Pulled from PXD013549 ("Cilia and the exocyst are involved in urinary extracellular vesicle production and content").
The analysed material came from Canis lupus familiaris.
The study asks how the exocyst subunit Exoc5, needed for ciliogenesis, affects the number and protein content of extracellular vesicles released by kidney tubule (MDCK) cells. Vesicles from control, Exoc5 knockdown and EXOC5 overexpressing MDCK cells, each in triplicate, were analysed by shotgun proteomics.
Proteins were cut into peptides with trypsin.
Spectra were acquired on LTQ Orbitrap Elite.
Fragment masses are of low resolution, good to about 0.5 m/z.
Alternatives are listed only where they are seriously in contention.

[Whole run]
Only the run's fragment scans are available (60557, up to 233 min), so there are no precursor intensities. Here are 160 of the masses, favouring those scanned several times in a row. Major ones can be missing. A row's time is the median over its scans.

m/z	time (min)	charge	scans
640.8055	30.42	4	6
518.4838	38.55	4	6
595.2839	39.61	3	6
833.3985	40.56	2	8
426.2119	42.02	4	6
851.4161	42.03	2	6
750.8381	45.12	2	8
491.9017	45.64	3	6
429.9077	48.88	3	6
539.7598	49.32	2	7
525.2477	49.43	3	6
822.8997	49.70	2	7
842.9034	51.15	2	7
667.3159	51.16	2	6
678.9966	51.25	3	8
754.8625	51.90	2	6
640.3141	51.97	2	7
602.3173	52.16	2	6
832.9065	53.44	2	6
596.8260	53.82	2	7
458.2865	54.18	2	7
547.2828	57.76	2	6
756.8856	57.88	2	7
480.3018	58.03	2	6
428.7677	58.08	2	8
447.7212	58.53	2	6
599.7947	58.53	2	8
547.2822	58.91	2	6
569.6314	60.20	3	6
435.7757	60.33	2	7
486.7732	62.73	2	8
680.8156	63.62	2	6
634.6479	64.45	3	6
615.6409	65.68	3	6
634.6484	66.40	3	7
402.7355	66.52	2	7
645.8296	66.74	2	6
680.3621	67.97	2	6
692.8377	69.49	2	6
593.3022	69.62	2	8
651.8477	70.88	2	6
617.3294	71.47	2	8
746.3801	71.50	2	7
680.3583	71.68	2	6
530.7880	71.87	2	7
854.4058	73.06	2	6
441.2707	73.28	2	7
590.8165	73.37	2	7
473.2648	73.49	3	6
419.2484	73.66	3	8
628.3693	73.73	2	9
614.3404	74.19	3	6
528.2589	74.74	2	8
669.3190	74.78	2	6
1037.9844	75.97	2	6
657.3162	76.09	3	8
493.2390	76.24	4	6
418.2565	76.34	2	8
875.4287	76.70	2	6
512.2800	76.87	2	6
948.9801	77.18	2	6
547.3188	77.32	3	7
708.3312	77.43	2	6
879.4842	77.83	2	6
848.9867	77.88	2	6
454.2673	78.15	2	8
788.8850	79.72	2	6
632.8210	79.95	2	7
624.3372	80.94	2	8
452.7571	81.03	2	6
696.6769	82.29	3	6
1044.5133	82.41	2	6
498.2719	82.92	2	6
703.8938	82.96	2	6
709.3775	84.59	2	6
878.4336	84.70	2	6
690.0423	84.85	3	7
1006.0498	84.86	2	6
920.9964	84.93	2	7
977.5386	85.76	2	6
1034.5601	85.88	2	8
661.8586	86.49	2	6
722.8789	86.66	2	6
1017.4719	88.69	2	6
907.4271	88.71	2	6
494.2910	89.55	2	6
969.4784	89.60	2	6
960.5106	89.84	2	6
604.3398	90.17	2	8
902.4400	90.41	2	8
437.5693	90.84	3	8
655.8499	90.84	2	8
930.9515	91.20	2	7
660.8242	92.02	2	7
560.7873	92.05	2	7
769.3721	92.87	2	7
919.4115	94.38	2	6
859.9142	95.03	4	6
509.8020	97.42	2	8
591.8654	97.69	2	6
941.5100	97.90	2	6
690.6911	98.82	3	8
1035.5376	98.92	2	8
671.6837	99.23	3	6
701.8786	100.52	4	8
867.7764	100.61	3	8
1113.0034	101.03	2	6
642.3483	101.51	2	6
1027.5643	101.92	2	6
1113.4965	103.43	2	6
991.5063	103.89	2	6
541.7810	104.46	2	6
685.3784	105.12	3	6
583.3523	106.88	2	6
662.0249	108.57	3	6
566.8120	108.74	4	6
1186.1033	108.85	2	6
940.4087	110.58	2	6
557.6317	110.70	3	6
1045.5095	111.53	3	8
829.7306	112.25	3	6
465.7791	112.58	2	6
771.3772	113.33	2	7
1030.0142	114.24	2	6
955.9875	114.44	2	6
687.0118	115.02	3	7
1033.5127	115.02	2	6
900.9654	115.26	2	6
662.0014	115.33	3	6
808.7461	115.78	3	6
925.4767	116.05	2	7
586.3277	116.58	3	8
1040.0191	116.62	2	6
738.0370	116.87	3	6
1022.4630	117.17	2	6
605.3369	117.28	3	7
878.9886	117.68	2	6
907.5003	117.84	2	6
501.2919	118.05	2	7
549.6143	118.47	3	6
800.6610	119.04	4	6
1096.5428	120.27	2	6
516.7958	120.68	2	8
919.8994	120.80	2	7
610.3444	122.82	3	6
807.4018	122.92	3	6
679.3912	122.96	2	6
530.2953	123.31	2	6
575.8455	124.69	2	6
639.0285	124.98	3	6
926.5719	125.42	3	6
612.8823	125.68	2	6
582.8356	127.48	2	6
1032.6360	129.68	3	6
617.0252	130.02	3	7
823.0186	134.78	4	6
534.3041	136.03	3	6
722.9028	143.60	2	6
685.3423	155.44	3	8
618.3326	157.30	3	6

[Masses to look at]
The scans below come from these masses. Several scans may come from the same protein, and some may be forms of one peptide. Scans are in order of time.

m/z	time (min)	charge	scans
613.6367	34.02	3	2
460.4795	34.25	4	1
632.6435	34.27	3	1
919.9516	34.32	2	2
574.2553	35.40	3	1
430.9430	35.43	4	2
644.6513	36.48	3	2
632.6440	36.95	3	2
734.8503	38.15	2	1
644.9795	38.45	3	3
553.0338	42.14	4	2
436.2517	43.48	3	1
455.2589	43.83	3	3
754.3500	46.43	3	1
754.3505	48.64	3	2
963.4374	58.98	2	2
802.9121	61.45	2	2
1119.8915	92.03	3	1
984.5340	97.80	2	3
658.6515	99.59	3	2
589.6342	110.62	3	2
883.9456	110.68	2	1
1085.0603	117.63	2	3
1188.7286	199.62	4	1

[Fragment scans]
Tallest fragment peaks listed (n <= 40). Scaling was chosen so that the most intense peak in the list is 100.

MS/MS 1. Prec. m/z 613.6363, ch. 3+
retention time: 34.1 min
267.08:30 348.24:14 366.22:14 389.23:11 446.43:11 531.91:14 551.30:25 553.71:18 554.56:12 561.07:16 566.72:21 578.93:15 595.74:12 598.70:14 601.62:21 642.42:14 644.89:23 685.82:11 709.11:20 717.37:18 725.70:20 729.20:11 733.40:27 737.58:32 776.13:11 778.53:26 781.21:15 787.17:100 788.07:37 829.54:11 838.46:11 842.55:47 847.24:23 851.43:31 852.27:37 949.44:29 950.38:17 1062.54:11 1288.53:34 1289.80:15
Possible peptides:
1. HEVGKPEISENTEGANK: very high, 99%
Protein: LIM domain and actin binding 1 (LIMA1, A0A8C0PHB9)
Matched peaks: 389.23 is y4, 733.40 is y7, 949.44 is y9, 1062.54 is y10, 531.91 is y10++, 1288.53 is y12, 644.89 is y12++, 709.11 is y13++, 737.58 is y14++, 787.17 is y15++, 851.43 is y16++, 267.08 is b2, 366.22 is b3, 551.30 is b5, 553.71 is b10++, 725.70 is b13++, 847.24 is b16++, 842.55 is y16-H2O++, 348.24 is b3-H2O, 950.38 is y9 iso1

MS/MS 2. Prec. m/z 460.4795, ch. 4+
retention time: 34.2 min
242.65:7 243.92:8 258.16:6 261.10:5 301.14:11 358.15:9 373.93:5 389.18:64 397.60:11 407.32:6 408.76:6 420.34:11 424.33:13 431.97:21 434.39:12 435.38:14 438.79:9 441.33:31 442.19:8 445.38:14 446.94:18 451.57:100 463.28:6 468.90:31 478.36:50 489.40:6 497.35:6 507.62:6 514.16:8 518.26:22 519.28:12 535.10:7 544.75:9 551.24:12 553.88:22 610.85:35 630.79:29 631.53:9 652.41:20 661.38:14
Same neutral mass as scan 1, in a different charge state and at about the same time. Shared peaks include that scan's b5, b10++ and y4.
Possible peptides:
1. HEVGKPEISENTEGANK: very high, 99%
Protein: LIM domain and actin binding 1 (LIMA1, A0A8C0PHB9)
Matched peaks: 261.10 is y2, 389.18 is y4, 518.26 is y5, 431.97 is y8++, 551.24 is b5, 489.40 is b9++, 553.88 is b10++, 610.85 is b11++, 661.38 is b12++, 441.33 is b12+++, 544.75 is b10-H2O++, 652.41 is b12-H2O++

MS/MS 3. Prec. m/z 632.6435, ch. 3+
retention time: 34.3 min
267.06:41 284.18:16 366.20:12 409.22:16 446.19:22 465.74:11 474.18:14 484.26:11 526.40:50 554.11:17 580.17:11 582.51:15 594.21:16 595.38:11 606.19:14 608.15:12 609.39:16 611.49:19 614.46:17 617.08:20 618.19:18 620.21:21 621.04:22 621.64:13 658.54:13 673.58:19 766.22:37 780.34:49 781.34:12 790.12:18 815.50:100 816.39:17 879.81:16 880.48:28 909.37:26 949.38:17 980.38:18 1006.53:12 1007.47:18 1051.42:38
Possible peptides:
1. HEVGK[+57.0215]PEISENTEGANK: very low, 10%
2. HEVGKPEISENTE[+57.0215]GANK: very low, 10%
3. HEVGKPEISENTEGANK[+57.0215]: very low, 10%
4. HEVGKPE[+57.0215]ISENTEGANK: very low, 5%
5. other: moderate, 65%
The site of the modification is ambiguous.
Protein: LIM domain and actin binding 1 (LIMA1, A0A8C0PHB9), if the peptide is right
Matched peaks (top candidate): 949.38 is y9, 766.22 is y14++, 815.50 is y15++, 879.81 is y16++, 267.06 is b2, 366.20 is b3, 608.15 is b5, 474.18 is b8++, 582.51 is b10++

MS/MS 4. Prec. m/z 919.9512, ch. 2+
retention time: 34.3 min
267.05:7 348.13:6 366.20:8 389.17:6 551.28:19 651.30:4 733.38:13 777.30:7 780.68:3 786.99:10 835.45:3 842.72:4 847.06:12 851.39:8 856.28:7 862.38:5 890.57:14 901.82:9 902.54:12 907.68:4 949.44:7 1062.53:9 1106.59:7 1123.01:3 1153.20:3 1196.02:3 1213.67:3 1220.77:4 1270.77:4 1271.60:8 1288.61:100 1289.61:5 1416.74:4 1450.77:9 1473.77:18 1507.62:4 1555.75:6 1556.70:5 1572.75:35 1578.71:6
The same neutral mass as scan 1, in a different charge state and at about the same time. Shared peaks include that scan's b16++, y4, y7, y9, y10, y12, y15++ and y16++.
Possible peptides:
1. HEVGKPEISENTEGANK: very high, 99%
Protein: LIM domain and actin binding 1 (LIMA1, A0A8C0PHB9)
Matched peaks: 389.17 is y4, 733.38 is y7, 862.38 is y8, 949.44 is y9, 1062.53 is y10, 1288.61 is y12, 1416.74 is y13, 1473.77 is y14, 1572.75 is y15, 786.99 is y15++, 851.39 is y16++, 267.05 is b2, 366.20 is b3, 551.28 is b5, 777.30 is b7, 890.57 is b8, 1106.59 is b10, 1220.77 is b11, 1450.77 is b13, 1507.62 is b14, 1578.71 is b15, 847.06 is b16++, 1271.60 is y12-NH3, 1555.75 is y15-NH3, 348.13 is b3-H2O, 1289.61 is y12 iso1, 1556.70 is y15-NH3 iso1

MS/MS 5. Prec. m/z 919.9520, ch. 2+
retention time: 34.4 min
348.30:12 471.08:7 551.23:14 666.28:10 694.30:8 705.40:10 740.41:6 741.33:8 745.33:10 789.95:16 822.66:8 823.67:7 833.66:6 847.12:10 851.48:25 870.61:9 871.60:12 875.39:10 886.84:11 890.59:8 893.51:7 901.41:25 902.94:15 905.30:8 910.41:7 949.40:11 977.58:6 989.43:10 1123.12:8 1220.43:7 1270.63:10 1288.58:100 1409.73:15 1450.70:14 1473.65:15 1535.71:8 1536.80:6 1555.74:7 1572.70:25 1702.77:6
The same precursor as scan 4 and at about the same time. Recurring here: scan 4's b11, b13, b16++, y9, y12, y14, y15 and y16++.
Possible peptides:
1. HEVGKPEISENTEGANK: very high, 99%
Protein: LIM domain and actin binding 1 (LIMA1, A0A8C0PHB9)
Matched peaks: 949.40 is y9, 1288.58 is y12, 1473.65 is y14, 1572.70 is y15, 851.48 is y16++, 551.23 is b5, 890.59 is b8, 977.58 is b9, 1220.43 is b11, 1450.70 is b13, 789.95 is b15++, 847.12 is b16++, 1270.63 is y12-H2O, 1555.74 is y15-NH3

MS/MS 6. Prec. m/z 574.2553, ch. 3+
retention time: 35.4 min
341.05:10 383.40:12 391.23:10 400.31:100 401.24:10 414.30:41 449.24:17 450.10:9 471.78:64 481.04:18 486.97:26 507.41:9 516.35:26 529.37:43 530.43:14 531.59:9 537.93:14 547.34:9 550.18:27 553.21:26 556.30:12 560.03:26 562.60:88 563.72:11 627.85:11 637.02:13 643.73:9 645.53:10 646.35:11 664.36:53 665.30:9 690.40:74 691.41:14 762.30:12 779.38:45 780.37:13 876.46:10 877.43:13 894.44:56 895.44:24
Possible peptides:
1. FDRGTLHDDNTC[+57.0215]NR: high, 90%
Protein: Integrin beta (ITGB3, A0A8C0S4J3)
Matched peaks: 449.24 is y3, 550.18 is y4, 664.36 is y5, 779.38 is y6, 894.44 is y7, 690.40 is b6, 414.30 is b7++, 471.78 is b8++, 529.37 is b9++, 637.02 is b11++, 646.35 is y5-H2O, 762.30 is y6-NH3, 627.85 is b11-H2O++, 391.23 is a3, 516.35 is y8++ or b13+++, 665.30 is y5 iso1, 691.41 is b6 iso1, 780.37 is y6 iso1, 895.44 is y7 iso1

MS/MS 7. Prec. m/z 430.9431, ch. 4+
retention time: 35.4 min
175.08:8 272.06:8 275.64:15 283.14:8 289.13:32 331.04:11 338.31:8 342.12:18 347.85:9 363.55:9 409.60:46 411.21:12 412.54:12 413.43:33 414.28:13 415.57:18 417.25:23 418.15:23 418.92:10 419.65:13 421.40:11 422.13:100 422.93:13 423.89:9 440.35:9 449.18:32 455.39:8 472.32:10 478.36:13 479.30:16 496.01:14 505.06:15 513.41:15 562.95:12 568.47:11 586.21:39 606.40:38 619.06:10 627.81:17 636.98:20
Possible peptides:
1. FDRGTLHDDNTC[+57.0215]NR: very high, 99%
Protein: Integrin beta (ITGB3, A0A8C0S4J3)
Matched peaks: 175.08 is y1, 289.13 is y2, 449.18 is y3, 586.21 is b10++, 636.98 is b11++

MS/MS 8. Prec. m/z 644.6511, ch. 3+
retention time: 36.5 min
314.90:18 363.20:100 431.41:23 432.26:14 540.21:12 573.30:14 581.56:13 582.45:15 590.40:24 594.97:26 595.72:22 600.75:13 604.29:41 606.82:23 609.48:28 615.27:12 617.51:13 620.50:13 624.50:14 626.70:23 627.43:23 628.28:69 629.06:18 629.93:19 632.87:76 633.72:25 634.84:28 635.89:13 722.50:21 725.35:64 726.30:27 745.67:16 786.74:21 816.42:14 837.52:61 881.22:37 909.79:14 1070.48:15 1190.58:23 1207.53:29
Possible peptides:
1. NGSTEVRPGGDHPPGEVAR: very high, 99%
Protein: LIM domain and actin binding 1 (LIMA1, A0A8C0PHB9)
Matched peaks: 628.28 is y6, 314.90 is y6++, 725.35 is y7, 363.20 is y7++, 594.97 is y12++, 722.50 is y14++, 786.74 is y15++, 837.52 is y16++, 881.22 is y17++, 909.79 is y18++, 606.82 is y18+++, 1070.48 is b11, 1207.53 is b12, 604.29 is b12++

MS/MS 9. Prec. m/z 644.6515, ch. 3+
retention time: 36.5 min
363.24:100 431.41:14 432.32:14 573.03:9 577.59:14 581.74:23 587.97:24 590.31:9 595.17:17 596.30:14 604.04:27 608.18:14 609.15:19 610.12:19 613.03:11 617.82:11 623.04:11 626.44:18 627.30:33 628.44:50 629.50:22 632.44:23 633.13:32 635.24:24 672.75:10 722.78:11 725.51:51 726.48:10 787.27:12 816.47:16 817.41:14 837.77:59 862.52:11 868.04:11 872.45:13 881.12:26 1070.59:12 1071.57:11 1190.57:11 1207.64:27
The same precursor as scan 8 and at about the same time. The peaks in common include that scan's b12, y6, y7, y7++, y12++, y14++, y16++ and y17++.
Possible peptides:
1. NGSTEVRPGGDHPPGEVAR: very high, 99%
Protein: LIM domain and actin binding 1 (LIMA1, A0A8C0PHB9)
Matched peaks: 628.44 is y6, 725.51 is y7, 363.24 is y7++, 862.52 is y8, 595.17 is y12++, 672.75 is y13++, 722.78 is y14++, 787.27 is y15++, 837.77 is y16++, 881.12 is y17++, 587.97 is y17+++, 1070.59 is b11, 1207.64 is b12, 629.50 is y6 iso1, 726.48 is y7 iso1

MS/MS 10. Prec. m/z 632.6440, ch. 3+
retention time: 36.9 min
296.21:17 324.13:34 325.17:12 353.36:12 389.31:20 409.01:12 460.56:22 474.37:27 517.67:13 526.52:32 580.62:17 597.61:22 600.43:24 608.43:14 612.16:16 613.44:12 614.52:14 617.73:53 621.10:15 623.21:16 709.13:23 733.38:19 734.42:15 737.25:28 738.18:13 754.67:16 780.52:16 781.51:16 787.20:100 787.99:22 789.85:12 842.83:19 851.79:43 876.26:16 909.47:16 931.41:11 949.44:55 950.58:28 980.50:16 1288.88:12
Possible peptides:
1. H[+57.0215]EVGKPEISENTEGANK: low, 45%
2. [+57.0215]-HEVGKPEISENTEGANK: low, 40%
3. HE[+57.0215]VGKPEISENTEGANK: very low, 5%
The site of the modification is ambiguous.
Protein: LIM domain and actin binding 1 (LIMA1, A0A8C0PHB9)
Matched peaks (top candidate): 389.31 is y4, 733.38 is y7, 949.44 is y9, 709.13 is y13++, 737.25 is y14++, 787.20 is y15++, 851.79 is y16++, 324.13 is b2, 608.43 is b5, 353.36 is b6++, 474.37 is b8++, 517.67 is b9++, 460.56 is b12+++, 754.67 is b13++, 296.21 is a2, 950.58 is y9 iso1

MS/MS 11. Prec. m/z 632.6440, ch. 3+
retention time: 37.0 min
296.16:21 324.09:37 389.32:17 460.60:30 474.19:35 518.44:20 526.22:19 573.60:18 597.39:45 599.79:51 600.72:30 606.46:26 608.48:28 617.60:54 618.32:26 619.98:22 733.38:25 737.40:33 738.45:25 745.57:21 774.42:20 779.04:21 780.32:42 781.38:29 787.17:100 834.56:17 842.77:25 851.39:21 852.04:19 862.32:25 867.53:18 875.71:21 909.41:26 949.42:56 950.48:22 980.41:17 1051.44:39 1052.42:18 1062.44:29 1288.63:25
Possible peptides:
1. H[+57.0215]EVGKPEISENTEGANK: low, 50%
2. [+57.0215]-HEVGKPEISENTEGANK: very low, 35%
3. other: very low, 15%
The site of the modification is ambiguous.
Protein: LIM domain and actin binding 1 (LIMA1, A0A8C0PHB9)
Matched peaks (top candidate): 389.32 is y4, 733.38 is y7, 862.32 is y8, 949.42 is y9, 1062.44 is y10, 1288.63 is y12, 737.40 is y14++, 787.17 is y15++, 851.39 is y16++, 324.09 is b2, 834.56 is b7, 474.19 is b8++, 460.60 is b12+++, 875.71 is b16++, 745.57 is b13-H2O++, 296.16 is a2, 950.48 is y9 iso1

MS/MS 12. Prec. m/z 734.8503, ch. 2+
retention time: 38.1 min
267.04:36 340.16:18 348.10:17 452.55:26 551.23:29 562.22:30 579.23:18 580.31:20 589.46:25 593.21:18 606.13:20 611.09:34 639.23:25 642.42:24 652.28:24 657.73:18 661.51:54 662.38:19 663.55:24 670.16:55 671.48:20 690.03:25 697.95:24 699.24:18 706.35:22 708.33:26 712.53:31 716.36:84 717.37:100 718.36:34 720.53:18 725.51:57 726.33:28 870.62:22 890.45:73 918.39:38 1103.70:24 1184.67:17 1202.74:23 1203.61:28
Relative to scan 1, the neutral mass is about 370.20 Da lighter. Recurring here: that scan's b2 and b5. Shifted by that mass: scan 1's y9 to 579.23 (y5 here), y12 to 918.39 (y8 here).
Possible peptides:
1. HEVGKPEISENTE: very high, 99%
Protein: LIM domain and actin binding 1 (LIMA1, A0A8C0PHB9)
Matched peaks: 579.23 is y5, 918.39 is y8, 267.04 is b2, 551.23 is b5, 890.45 is b8, 661.51 is b12++, 562.22 is y5-NH3, 348.10 is b3-H2O, 1203.61 is b11-NH3, 725.51 is prec-H2O++

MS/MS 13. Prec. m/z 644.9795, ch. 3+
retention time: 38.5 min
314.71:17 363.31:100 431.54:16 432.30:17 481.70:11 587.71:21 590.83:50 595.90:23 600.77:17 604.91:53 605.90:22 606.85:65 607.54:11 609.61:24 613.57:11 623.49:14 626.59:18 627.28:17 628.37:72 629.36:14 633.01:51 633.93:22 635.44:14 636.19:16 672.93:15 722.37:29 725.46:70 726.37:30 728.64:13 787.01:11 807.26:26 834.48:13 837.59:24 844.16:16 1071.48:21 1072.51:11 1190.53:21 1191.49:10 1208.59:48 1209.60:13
Relative to scan 9, the neutral mass is about 0.98 Da heavier. The peaks in common include that scan's y6, y7, y7++, y13++, y14++, y15++ and y16++.
Possible peptides:
1. N[+0.9840]GSTEVRPGGDHPPGEVAR: high, 85%
2. other: very low, 15%
Protein: LIM domain and actin binding 1 (LIMA1, A0A8C0PHB9)
Matched peaks: 628.37 is y6, 314.71 is y6++, 725.46 is y7, 363.31 is y7++, 672.93 is y13++, 722.37 is y14++, 787.01 is y15++, 837.59 is y16++, 606.85 is y18+++, 1071.48 is b11, 1208.59 is b12, 604.91 is b12++, 1190.53 is b12-H2O, 595.90 is b12-H2O++, 629.36 is y6 iso1, 726.37 is y7 iso1, 1072.51 is b11 iso1, 1191.49 is b12-H2O iso1, 1209.60 is b12 iso1

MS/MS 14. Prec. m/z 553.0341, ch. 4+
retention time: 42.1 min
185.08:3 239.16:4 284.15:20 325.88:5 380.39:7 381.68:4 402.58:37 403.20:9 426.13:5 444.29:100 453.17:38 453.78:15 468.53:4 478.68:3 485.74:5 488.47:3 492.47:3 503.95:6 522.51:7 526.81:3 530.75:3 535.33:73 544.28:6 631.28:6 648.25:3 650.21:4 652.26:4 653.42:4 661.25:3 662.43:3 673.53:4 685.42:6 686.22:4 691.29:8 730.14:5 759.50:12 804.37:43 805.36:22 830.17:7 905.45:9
Possible peptides:
1. HEVGKPEISENTEGANKIEK: high, 90%
Protein: LIM domain and actin binding 1 (LIMA1, A0A8C0PHB9)
Matched peaks: 759.50 is y7, 830.17 is y15++, 691.29 is y19+++, 648.25 is b6, 661.25 is b12++, 239.16 is a2

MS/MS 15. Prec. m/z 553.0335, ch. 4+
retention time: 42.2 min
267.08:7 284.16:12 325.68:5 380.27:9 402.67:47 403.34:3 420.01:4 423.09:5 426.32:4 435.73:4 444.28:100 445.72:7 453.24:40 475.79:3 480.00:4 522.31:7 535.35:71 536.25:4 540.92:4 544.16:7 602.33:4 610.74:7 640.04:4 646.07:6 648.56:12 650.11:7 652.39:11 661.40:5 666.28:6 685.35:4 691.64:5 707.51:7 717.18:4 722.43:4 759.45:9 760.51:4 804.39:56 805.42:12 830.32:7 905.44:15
Relative to scan 2, this peptide measures about 370.22 Da heavier. The peaks in common include scan 2's b11++ and b12++. Moved by the same mass: scan 2's y4 to 759.45 (y7 here).
Possible peptides:
1. HEVGKPEISENTEGANKIEK: very high, 99%
Protein: LIM domain and actin binding 1 (LIMA1, A0A8C0PHB9)
Matched peaks: 759.45 is y7, 267.08 is b2, 423.09 is b4, 610.74 is b11++, 661.40 is b12++, 652.39 is b12-H2O++, 380.27 is y7++ or b7-H2O++, 648.56 is y18+++ or b6, 760.51 is y7 iso1

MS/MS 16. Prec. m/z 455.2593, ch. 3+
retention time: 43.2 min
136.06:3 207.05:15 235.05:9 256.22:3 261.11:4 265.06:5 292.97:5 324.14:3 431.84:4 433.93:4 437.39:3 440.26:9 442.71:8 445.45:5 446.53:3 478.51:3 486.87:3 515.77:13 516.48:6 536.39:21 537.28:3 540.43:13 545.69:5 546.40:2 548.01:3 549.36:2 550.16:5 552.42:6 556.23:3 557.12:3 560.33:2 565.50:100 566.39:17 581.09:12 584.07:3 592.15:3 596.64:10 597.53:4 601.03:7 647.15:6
Possible peptides:
1. AYVNKVEDLK[+57.0215]K: low, 55%
2. AYVNKVEDLKK[+57.0215]: very low, 10%
3. AYVNKVED[+57.0215]LKK: very low, 5%
4. other: very low, 30%
The site of the modification is ambiguous.
Protein: Acyl-CoA-binding protein (DBI, Q9TQX6), if the peptide is right
Matched peaks (top candidate): 445.45 is y3, 560.33 is y4, 515.77 is y8++, 565.50 is y9++, 235.05 is b2, 207.05 is a2, 136.06 is Y immonium

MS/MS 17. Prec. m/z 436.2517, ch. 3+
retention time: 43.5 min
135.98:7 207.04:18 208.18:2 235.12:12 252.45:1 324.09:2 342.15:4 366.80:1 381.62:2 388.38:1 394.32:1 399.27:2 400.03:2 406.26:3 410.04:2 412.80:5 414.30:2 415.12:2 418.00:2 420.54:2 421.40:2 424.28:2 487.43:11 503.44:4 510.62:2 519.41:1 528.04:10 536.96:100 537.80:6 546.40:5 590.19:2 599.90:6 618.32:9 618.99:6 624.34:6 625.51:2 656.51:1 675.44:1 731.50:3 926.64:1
Possible peptides:
1. AYVNKVEDLKK: very high, 99%
Protein: Acyl-CoA-binding protein (DBI, Q9TQX6)
Matched peaks: 503.44 is y4, 731.50 is y6, 487.43 is y8++, 536.96 is y9++, 618.32 is y10++, 412.80 is y10+++, 235.12 is b2, 675.44 is b6, 421.40 is y7-H2O++, 528.04 is y9-H2O++, 207.04 is a2, 135.98 is Y immonium

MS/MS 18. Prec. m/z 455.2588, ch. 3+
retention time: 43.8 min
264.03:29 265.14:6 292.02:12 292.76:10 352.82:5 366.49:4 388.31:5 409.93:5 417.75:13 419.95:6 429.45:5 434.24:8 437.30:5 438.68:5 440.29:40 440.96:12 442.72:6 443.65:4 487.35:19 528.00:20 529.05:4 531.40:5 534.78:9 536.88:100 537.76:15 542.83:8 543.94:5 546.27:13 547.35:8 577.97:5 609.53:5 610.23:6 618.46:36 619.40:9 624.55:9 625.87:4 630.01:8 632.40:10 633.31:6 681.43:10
Compared with scan 17, the neutral mass is about 57.02 Da heavier. Recurring here: scan 17's y9++ and y10++. Moved by the same mass: scan 17's b2 to 292.02.
Possible peptides:
1. [+57.0215]-AYVNKVEDLKK: moderate, 75%
2. other: very low, 25%
Protein: Acyl-CoA-binding protein (DBI, Q9TQX6), if the peptide is right
Matched peaks: 388.31 is y3, 632.40 is y5, 536.88 is y9++, 618.46 is y10++, 292.02 is b2, 528.00 is y9-H2O++, 264.03 is a2, 487.35 is y8++ or b4-H2O

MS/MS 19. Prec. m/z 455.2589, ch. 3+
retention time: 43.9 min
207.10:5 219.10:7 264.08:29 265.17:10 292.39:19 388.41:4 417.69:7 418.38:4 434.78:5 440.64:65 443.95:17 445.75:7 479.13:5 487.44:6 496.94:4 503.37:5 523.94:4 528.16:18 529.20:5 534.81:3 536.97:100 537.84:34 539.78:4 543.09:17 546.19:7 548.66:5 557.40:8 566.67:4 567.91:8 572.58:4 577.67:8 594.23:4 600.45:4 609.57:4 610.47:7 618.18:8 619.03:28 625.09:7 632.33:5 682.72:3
Possible peptides:
1. [+57.0215]-AYVNKVEDLKK: high, 85%
2. other: very low, 15%
Protein: Acyl-CoA-binding protein (DBI, Q9TQX6)
Matched peaks: 388.41 is y3, 503.37 is y4, 632.33 is y5, 536.97 is y9++, 264.08 is a2, 528.16 is y9-H2O++ or y9-NH3++

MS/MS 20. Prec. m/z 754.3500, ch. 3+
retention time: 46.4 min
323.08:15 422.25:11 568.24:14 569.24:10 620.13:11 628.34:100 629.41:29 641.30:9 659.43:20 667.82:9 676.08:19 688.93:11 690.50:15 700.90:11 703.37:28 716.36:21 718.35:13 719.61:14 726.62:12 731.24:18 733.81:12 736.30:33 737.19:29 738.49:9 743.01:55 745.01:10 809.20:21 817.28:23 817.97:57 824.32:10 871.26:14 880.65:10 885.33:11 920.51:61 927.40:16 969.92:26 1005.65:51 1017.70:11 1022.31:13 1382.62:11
Possible peptides:
1. NHAVVC[+57.0215]QGC[+57.0215]H[+57.0215]NAIDPEVQR: moderate, 70%
2. other: very low, 30%
Protein: Testin (TES, A0M8U6), if the peptide is right
Matched peaks: 628.34 is y5, 743.01 is y6, 927.40 is y8, 726.62 is y12++, 871.26 is y14++, 920.51 is y15++, 969.92 is y16++, 1005.65 is y17++, 716.36 is y18+++, 323.08 is b3, 422.25 is b4, 809.20 is b7, 667.82 is b11++, 703.37 is b12++, 817.28 is b14++, 629.41 is y5 iso1

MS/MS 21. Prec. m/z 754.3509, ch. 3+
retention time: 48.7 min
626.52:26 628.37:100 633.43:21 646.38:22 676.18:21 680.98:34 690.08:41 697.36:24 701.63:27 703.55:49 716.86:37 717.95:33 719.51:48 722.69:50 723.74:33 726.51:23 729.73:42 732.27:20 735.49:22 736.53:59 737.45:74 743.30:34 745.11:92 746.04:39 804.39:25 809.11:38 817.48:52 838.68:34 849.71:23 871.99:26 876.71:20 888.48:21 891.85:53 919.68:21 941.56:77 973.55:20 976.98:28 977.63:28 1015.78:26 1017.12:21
Possible peptides:
1. [+57.0215]-NHAVVC[+57.0215]QGC[+57.0215]HNAIDPEVQR: very low, 20%
2. NH[+57.0215]AVVC[+57.0215]QGC[+57.0215]HNAIDPEVQR: very low, 15%
3. other: moderate, 65%
The site of the modification is ambiguous.
Protein: Testin (TES, A0M8U6), if the peptide is right
Matched peaks (top candidate): 628.37 is y5, 743.30 is y6, 891.85 is y15++, 941.56 is y16++, 976.98 is y17++, 703.55 is b12++, 817.48 is b14++

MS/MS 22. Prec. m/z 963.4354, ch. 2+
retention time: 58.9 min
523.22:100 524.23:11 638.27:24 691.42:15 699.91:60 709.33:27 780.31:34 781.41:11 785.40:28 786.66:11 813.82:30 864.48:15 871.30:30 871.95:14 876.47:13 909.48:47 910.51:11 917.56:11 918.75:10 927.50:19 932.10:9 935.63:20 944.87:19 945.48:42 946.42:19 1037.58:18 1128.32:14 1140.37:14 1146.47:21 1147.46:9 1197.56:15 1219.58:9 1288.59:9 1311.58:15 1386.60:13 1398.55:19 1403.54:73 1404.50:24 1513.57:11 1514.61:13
Possible peptides:
1. ALDLDSNC[+57.0215]KEAADGYQR: very high, 99%
Protein: Stress-induced-phosphoprotein 1 (STIP1, A0A8C0SPC5)
Matched peaks: 523.22 is y4, 638.27 is y5, 709.33 is y6, 780.31 is y7, 909.48 is y8, 1037.58 is y9, 1197.56 is y10, 1311.58 is y11, 1398.55 is y12, 699.91 is y12++, 1513.57 is y13, 813.82 is y14++, 1146.47 is b10, 1288.59 is b12, 1403.54 is b13, 876.47 is b16++, 871.30 is b8-H2O, 1386.60 is b13-NH3, 524.23 is y4 iso1, 781.41 is y7 iso1, 910.51 is y8 iso1, 1147.46 is b10 iso1, 1404.50 is b13 iso1, 1514.61 is y13 iso1

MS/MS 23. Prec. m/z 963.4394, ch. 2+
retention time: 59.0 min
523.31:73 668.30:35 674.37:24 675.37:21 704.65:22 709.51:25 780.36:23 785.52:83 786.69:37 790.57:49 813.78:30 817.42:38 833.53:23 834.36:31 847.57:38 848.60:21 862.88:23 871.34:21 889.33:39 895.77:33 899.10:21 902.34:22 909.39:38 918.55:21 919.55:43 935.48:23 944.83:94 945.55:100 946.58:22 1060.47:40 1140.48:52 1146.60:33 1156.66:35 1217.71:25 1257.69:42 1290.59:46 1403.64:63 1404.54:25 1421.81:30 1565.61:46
Same precursor as scan 22 and at about the same time. Recurring here: that scan's b10, b13, y4, y6, y7, y8 and y14++.
Possible peptides:
1. ALDLDSNC[+57.0215]KEAADGYQR: high, 90%
Protein: Stress-induced-phosphoprotein 1 (STIP1, A0A8C0SPC5)
Matched peaks: 523.31 is y4, 709.51 is y6, 780.36 is y7, 909.39 is y8, 813.78 is y14++, 889.33 is b8, 1146.60 is b10, 1217.71 is b11, 1403.64 is b13, 871.34 is b8-H2O or y15++, 1404.54 is b13 iso1

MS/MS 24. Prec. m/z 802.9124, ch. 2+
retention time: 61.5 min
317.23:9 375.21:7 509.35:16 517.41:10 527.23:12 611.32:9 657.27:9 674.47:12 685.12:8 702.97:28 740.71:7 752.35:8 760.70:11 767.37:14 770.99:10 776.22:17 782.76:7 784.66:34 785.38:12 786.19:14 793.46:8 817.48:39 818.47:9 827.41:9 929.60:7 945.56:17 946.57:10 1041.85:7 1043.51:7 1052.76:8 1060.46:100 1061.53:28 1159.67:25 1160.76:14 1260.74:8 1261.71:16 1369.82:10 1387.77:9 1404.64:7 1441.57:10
Possible peptides:
1. SIGSTVDQGNESIVAK: very high, 99%
Protein: Rac GTPase-activating protein 1 (A0A8C0TM32)
Matched peaks: 517.41 is y5, 817.48 is y8, 945.56 is y9, 1060.46 is y10, 1159.67 is y11, 1260.74 is y12, 674.47 is y13++, 1404.64 is y14, 702.97 is y14++, 1387.77 is b14, 1043.51 is y10-NH3, 527.23 is b6-H2O, 827.41 is b9-H2O, 317.23 is y3 or a4, 818.47 is y8 iso1, 946.57 is y9 iso1, 1061.53 is y10 iso1, 1160.76 is y11 iso1

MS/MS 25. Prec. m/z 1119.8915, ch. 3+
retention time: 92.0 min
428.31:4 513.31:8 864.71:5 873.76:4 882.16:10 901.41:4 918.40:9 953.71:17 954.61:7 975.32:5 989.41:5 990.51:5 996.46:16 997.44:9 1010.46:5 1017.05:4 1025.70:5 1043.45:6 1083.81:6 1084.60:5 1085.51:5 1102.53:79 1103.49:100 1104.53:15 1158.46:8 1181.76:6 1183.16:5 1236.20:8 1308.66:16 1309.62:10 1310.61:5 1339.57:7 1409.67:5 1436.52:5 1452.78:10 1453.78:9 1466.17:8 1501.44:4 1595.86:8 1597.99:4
Possible peptides:
1. NENEGTLERPAQLPNVGETPQSPGVEDAPIAK: high, 90%
Protein: LIM domain and actin binding 1 (LIMA1, A0A8C0PHB9)
Matched peaks: 428.31 is y4, 996.46 is y10, 1308.66 is y13, 1409.67 is y14, 1595.86 is y16, 953.71 is y19++, 1158.46 is y23++, 1236.20 is y24++, 1436.52 is y28++, 1043.45 is b9, 1339.57 is b12, 1452.78 is b13, 882.16 is b16++, 1025.70 is b19++, 1181.76 is b22++, 901.41 is b17-H2O++, 997.44 is y10 iso1, 1309.62 is y13 iso1, 1453.78 is b13 iso1

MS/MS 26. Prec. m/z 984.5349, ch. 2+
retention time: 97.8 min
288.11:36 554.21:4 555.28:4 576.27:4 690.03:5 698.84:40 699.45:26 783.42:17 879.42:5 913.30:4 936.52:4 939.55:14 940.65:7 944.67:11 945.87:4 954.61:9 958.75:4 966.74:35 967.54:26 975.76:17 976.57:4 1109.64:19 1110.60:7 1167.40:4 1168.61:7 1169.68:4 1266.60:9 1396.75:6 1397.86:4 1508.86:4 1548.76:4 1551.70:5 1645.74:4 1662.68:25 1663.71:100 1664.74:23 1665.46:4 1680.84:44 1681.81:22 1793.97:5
Possible peptides:
1. QATVGDINTERPGLLDLR: high, 90%
Protein: Acyl-CoA-binding protein (DBI, Q9TQX6)
Matched peaks: 288.11 is y2, 783.42 is y7, 939.55 is y8, 1396.75 is y12, 698.84 is y12++, 1680.84 is b16, 1793.97 is b17, 576.27 is y10-H2O++, 1266.60 is y11-NH3, 690.03 is y12-H2O++, 1551.70 is y14-NH3, 554.21 is b6-H2O, 1167.40 is b11-H2O, 1168.61 is b11-NH3, 1548.76 is b15-NH3, 1662.68 is b16-H2O, 1663.71 is b16-NH3, 975.76 is prec-H2O++, 940.65 is y8 iso1, 1397.86 is y12 iso1, 1664.74 is b16-NH3 iso1, 1681.81 is b16 iso1

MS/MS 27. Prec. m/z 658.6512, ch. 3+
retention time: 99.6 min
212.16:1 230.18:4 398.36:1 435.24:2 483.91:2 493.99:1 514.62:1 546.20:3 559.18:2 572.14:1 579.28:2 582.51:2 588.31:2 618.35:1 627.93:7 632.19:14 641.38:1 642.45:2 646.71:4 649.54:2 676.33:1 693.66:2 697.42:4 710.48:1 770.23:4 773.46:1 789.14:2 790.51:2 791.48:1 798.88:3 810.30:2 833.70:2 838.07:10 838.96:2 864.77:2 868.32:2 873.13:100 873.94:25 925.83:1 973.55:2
Possible peptides:
1. TKPADDEMLYIYSHYK: moderate, 80%
2. TKPADDEM[+15.9949]LFIYSHYK: very low, 5%
Different peptides fit this precursor.
Protein: Acyl-CoA-binding protein (DBI, Q9TQX6), if the peptide is right
Matched peaks (top candidate): 697.42 is y5, 810.30 is y6, 789.14 is y12++, 873.13 is y14++, 230.18 is b2

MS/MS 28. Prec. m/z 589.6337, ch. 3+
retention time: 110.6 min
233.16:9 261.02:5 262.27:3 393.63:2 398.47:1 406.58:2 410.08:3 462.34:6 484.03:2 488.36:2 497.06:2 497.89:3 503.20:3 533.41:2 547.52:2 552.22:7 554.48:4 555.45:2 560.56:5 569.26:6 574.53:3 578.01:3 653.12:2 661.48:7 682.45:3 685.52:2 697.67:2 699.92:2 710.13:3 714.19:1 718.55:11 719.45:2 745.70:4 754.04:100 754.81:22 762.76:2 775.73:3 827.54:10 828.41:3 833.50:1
Possible peptides:
1. LFANQQVFHISC[+57.0215]FR: very high, 99%
Protein: LIM domain and actin binding 1 (LIMA1, A0A8C0PHB9)
Matched peaks: 569.26 is y4, 682.45 is y5, 484.03 is y7++, 533.41 is y8++, 661.48 is y10++, 718.55 is y11++, 754.04 is y12++, 827.54 is y13++, 574.53 is b5, 233.16 is a2

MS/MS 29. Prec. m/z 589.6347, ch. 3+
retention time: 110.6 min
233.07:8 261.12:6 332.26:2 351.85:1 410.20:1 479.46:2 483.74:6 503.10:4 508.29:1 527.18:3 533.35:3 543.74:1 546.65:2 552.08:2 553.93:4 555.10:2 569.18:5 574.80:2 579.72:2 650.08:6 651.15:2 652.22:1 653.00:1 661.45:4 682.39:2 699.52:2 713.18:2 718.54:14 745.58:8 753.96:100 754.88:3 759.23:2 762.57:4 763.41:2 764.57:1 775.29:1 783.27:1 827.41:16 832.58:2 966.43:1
Same precursor as scan 28 and at about the same time. Recurring here: scan 28's y4, y5, y7++, y8++, y10++, y11++, y12++ and y13++.
Possible peptides:
1. LFANQQVFHISC[+57.0215]FR: very high, 99%
Protein: LIM domain and actin binding 1 (LIMA1, A0A8C0PHB9)
Matched peaks: 569.18 is y4, 682.39 is y5, 483.74 is y7++, 533.35 is y8++, 661.45 is y10++, 718.54 is y11++, 753.96 is y12++, 503.10 is y12+++, 827.41 is y13++, 261.12 is b2, 233.07 is a2

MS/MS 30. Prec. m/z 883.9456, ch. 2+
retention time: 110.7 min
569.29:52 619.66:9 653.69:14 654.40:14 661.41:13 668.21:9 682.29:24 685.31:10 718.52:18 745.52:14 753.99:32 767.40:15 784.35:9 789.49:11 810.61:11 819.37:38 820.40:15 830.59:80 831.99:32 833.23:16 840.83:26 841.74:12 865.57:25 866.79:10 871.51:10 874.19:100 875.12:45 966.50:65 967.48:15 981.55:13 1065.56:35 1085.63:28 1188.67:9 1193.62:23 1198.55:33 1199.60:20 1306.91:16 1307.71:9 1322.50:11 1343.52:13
Same neutral mass as scan 28, at another charge and at about the same time. Shared peaks include that scan's y4, y5, y10++, y11++ and y12++.
Possible peptides:
1. LFANQQVFHISC[+57.0215]FR: very high, 99%
Protein: LIM domain and actin binding 1 (LIMA1, A0A8C0PHB9)
Matched peaks: 569.29 is y4, 682.29 is y5, 819.37 is y6, 966.50 is y7, 1065.56 is y8, 1193.62 is y9, 661.41 is y10++, 718.52 is y11++, 753.99 is y12++, 1085.63 is b9, 1198.55 is b10, 685.31 is b6-NH3, 784.35 is b7-NH3, 820.40 is y6 iso1, 967.48 is y7 iso1, 1199.60 is b10 iso1

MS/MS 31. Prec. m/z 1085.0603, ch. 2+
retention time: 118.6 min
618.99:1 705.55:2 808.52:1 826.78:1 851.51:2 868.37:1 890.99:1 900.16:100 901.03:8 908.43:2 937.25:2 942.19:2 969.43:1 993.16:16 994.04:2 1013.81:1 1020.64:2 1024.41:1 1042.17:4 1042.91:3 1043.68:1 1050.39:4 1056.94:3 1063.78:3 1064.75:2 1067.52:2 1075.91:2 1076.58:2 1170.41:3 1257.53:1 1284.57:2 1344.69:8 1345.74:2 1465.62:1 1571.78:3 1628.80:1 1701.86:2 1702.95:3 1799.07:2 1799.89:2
Possible peptides:
1. IAWPPPTELGSSGSTLEEGIK: low, 60%
2. other: low, 40%
Protein: LIM domain and actin binding 1 (LIMA1, A0A8C0PHB9), if the peptide is right
Matched peaks: 1701.86 is y17, 1799.07 is y18, 900.16 is y18++, 993.16 is y19++, 1799.89 is y18 iso1

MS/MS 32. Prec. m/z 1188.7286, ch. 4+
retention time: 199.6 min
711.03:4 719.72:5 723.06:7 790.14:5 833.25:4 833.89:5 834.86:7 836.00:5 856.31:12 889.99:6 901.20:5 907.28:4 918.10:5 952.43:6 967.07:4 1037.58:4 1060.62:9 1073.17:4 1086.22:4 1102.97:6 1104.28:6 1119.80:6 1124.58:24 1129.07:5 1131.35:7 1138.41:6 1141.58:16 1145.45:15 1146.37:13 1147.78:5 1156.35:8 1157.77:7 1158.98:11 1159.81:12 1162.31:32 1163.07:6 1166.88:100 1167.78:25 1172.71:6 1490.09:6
Possible peptides:
1. FC[+57.0215]SEAQFEC[+57.0215]QNHRC[+57.0215]ISKQWLC[+57.0215]DGSDDC[+57.0215]GDGSDEAAHC[+57.0215]EGK picked at isotope +1: low, 40%
2. other: low, 60%
Protein: Prolow-density lipoprotein receptor-related protein 1 (LRP1, A0A8C0S9N5), if the peptide is right
Matched peaks: 901.20 is y8, 723.06 is b6, 1158.98 is b9, 1156.35 is b18++, 1086.22 is y10-NH3

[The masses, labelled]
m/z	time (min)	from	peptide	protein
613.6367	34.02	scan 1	HEVGKPEISENTEGANK	LIMA1
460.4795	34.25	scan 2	HEVGKPEISENTEGANK	LIMA1
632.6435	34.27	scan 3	HEVGK[+57.0215]PEISENTEGANK (only a guess)	LIMA1, if the peptide is right
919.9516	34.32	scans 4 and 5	HEVGKPEISENTEGANK	LIMA1
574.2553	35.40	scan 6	FDRGTLHDDNTC[+57.0215]NR	ITGB3
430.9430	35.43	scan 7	FDRGTLHDDNTC[+57.0215]NR	ITGB3
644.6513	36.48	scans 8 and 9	NGSTEVRPGGDHPPGEVAR	LIMA1
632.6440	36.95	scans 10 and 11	H[+57.0215]EVGKPEISENTEGANK (site uncertain)	LIMA1
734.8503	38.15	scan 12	HEVGKPEISENTE	LIMA1
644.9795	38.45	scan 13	N[+0.9840]GSTEVRPGGDHPPGEVAR	LIMA1
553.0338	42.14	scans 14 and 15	HEVGKPEISENTEGANKIEK	LIMA1
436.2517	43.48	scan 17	AYVNKVEDLKK	DBI
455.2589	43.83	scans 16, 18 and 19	[+57.0215]-AYVNKVEDLKK	DBI
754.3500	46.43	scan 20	NHAVVC[+57.0215]QGC[+57.0215]H[+57.0215]NAIDPEVQR (uncertain)	TES, if the peptide is right
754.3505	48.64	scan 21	[+57.0215]-NHAVVC[+57.0215]QGC[+57.0215]HNAIDPEVQR (only a guess)	TES, if the peptide is right
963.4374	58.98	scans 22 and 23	ALDLDSNC[+57.0215]KEAADGYQR	STIP1
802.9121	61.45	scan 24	SIGSTVDQGNESIVAK	Rac GTPase-activating protein 1 (A0A8C0TM32)
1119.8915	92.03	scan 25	NENEGTLERPAQLPNVGETPQSPGVEDAPIAK	LIMA1
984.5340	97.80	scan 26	QATVGDINTERPGLLDLR	DBI
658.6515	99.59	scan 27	TKPADDEMLYIYSHYK (uncertain)	DBI, if the peptide is right
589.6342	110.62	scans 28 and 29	LFANQQVFHISC[+57.0215]FR	LIMA1
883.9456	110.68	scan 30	LFANQQVFHISC[+57.0215]FR	LIMA1
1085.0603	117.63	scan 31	IAWPPPTELGSSGSTLEEGIK (uncertain)	LIMA1, if the peptide is right
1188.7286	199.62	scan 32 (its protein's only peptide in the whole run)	FC[+57.0215]SEAQFEC[+57.0215]QNHRC[+57.0215]ISKQWLC[+57.0215]DGSDDC[+57.0215]GDGSDEAAHC[+57.0215]EGK picked at isotope +1 (only a guess)	LRP1, if the peptide is right (rests on one peptide)

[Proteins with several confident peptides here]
- Scans 1, 2, 4, 5, 8, 9, 10, 11, 12, 13, 14, 15, 25, 28, 29 and 30: 6 peptides of LIM domain and actin binding 1 (LIMA1, A0A8C0PHB9). These scans cover residues 92-110, 170-189, 404-417 and 470-501 of its 762 residues. Scans 3 and 31 may belong here too.
- Scans 17, 19 and 26: 2 peptides of Acyl-CoA-binding protein (DBI, Q9TQX6). These scans cover residues 34-51 and 73-83 of its 87 residues. Scans 16, 18 and 27 may belong here too.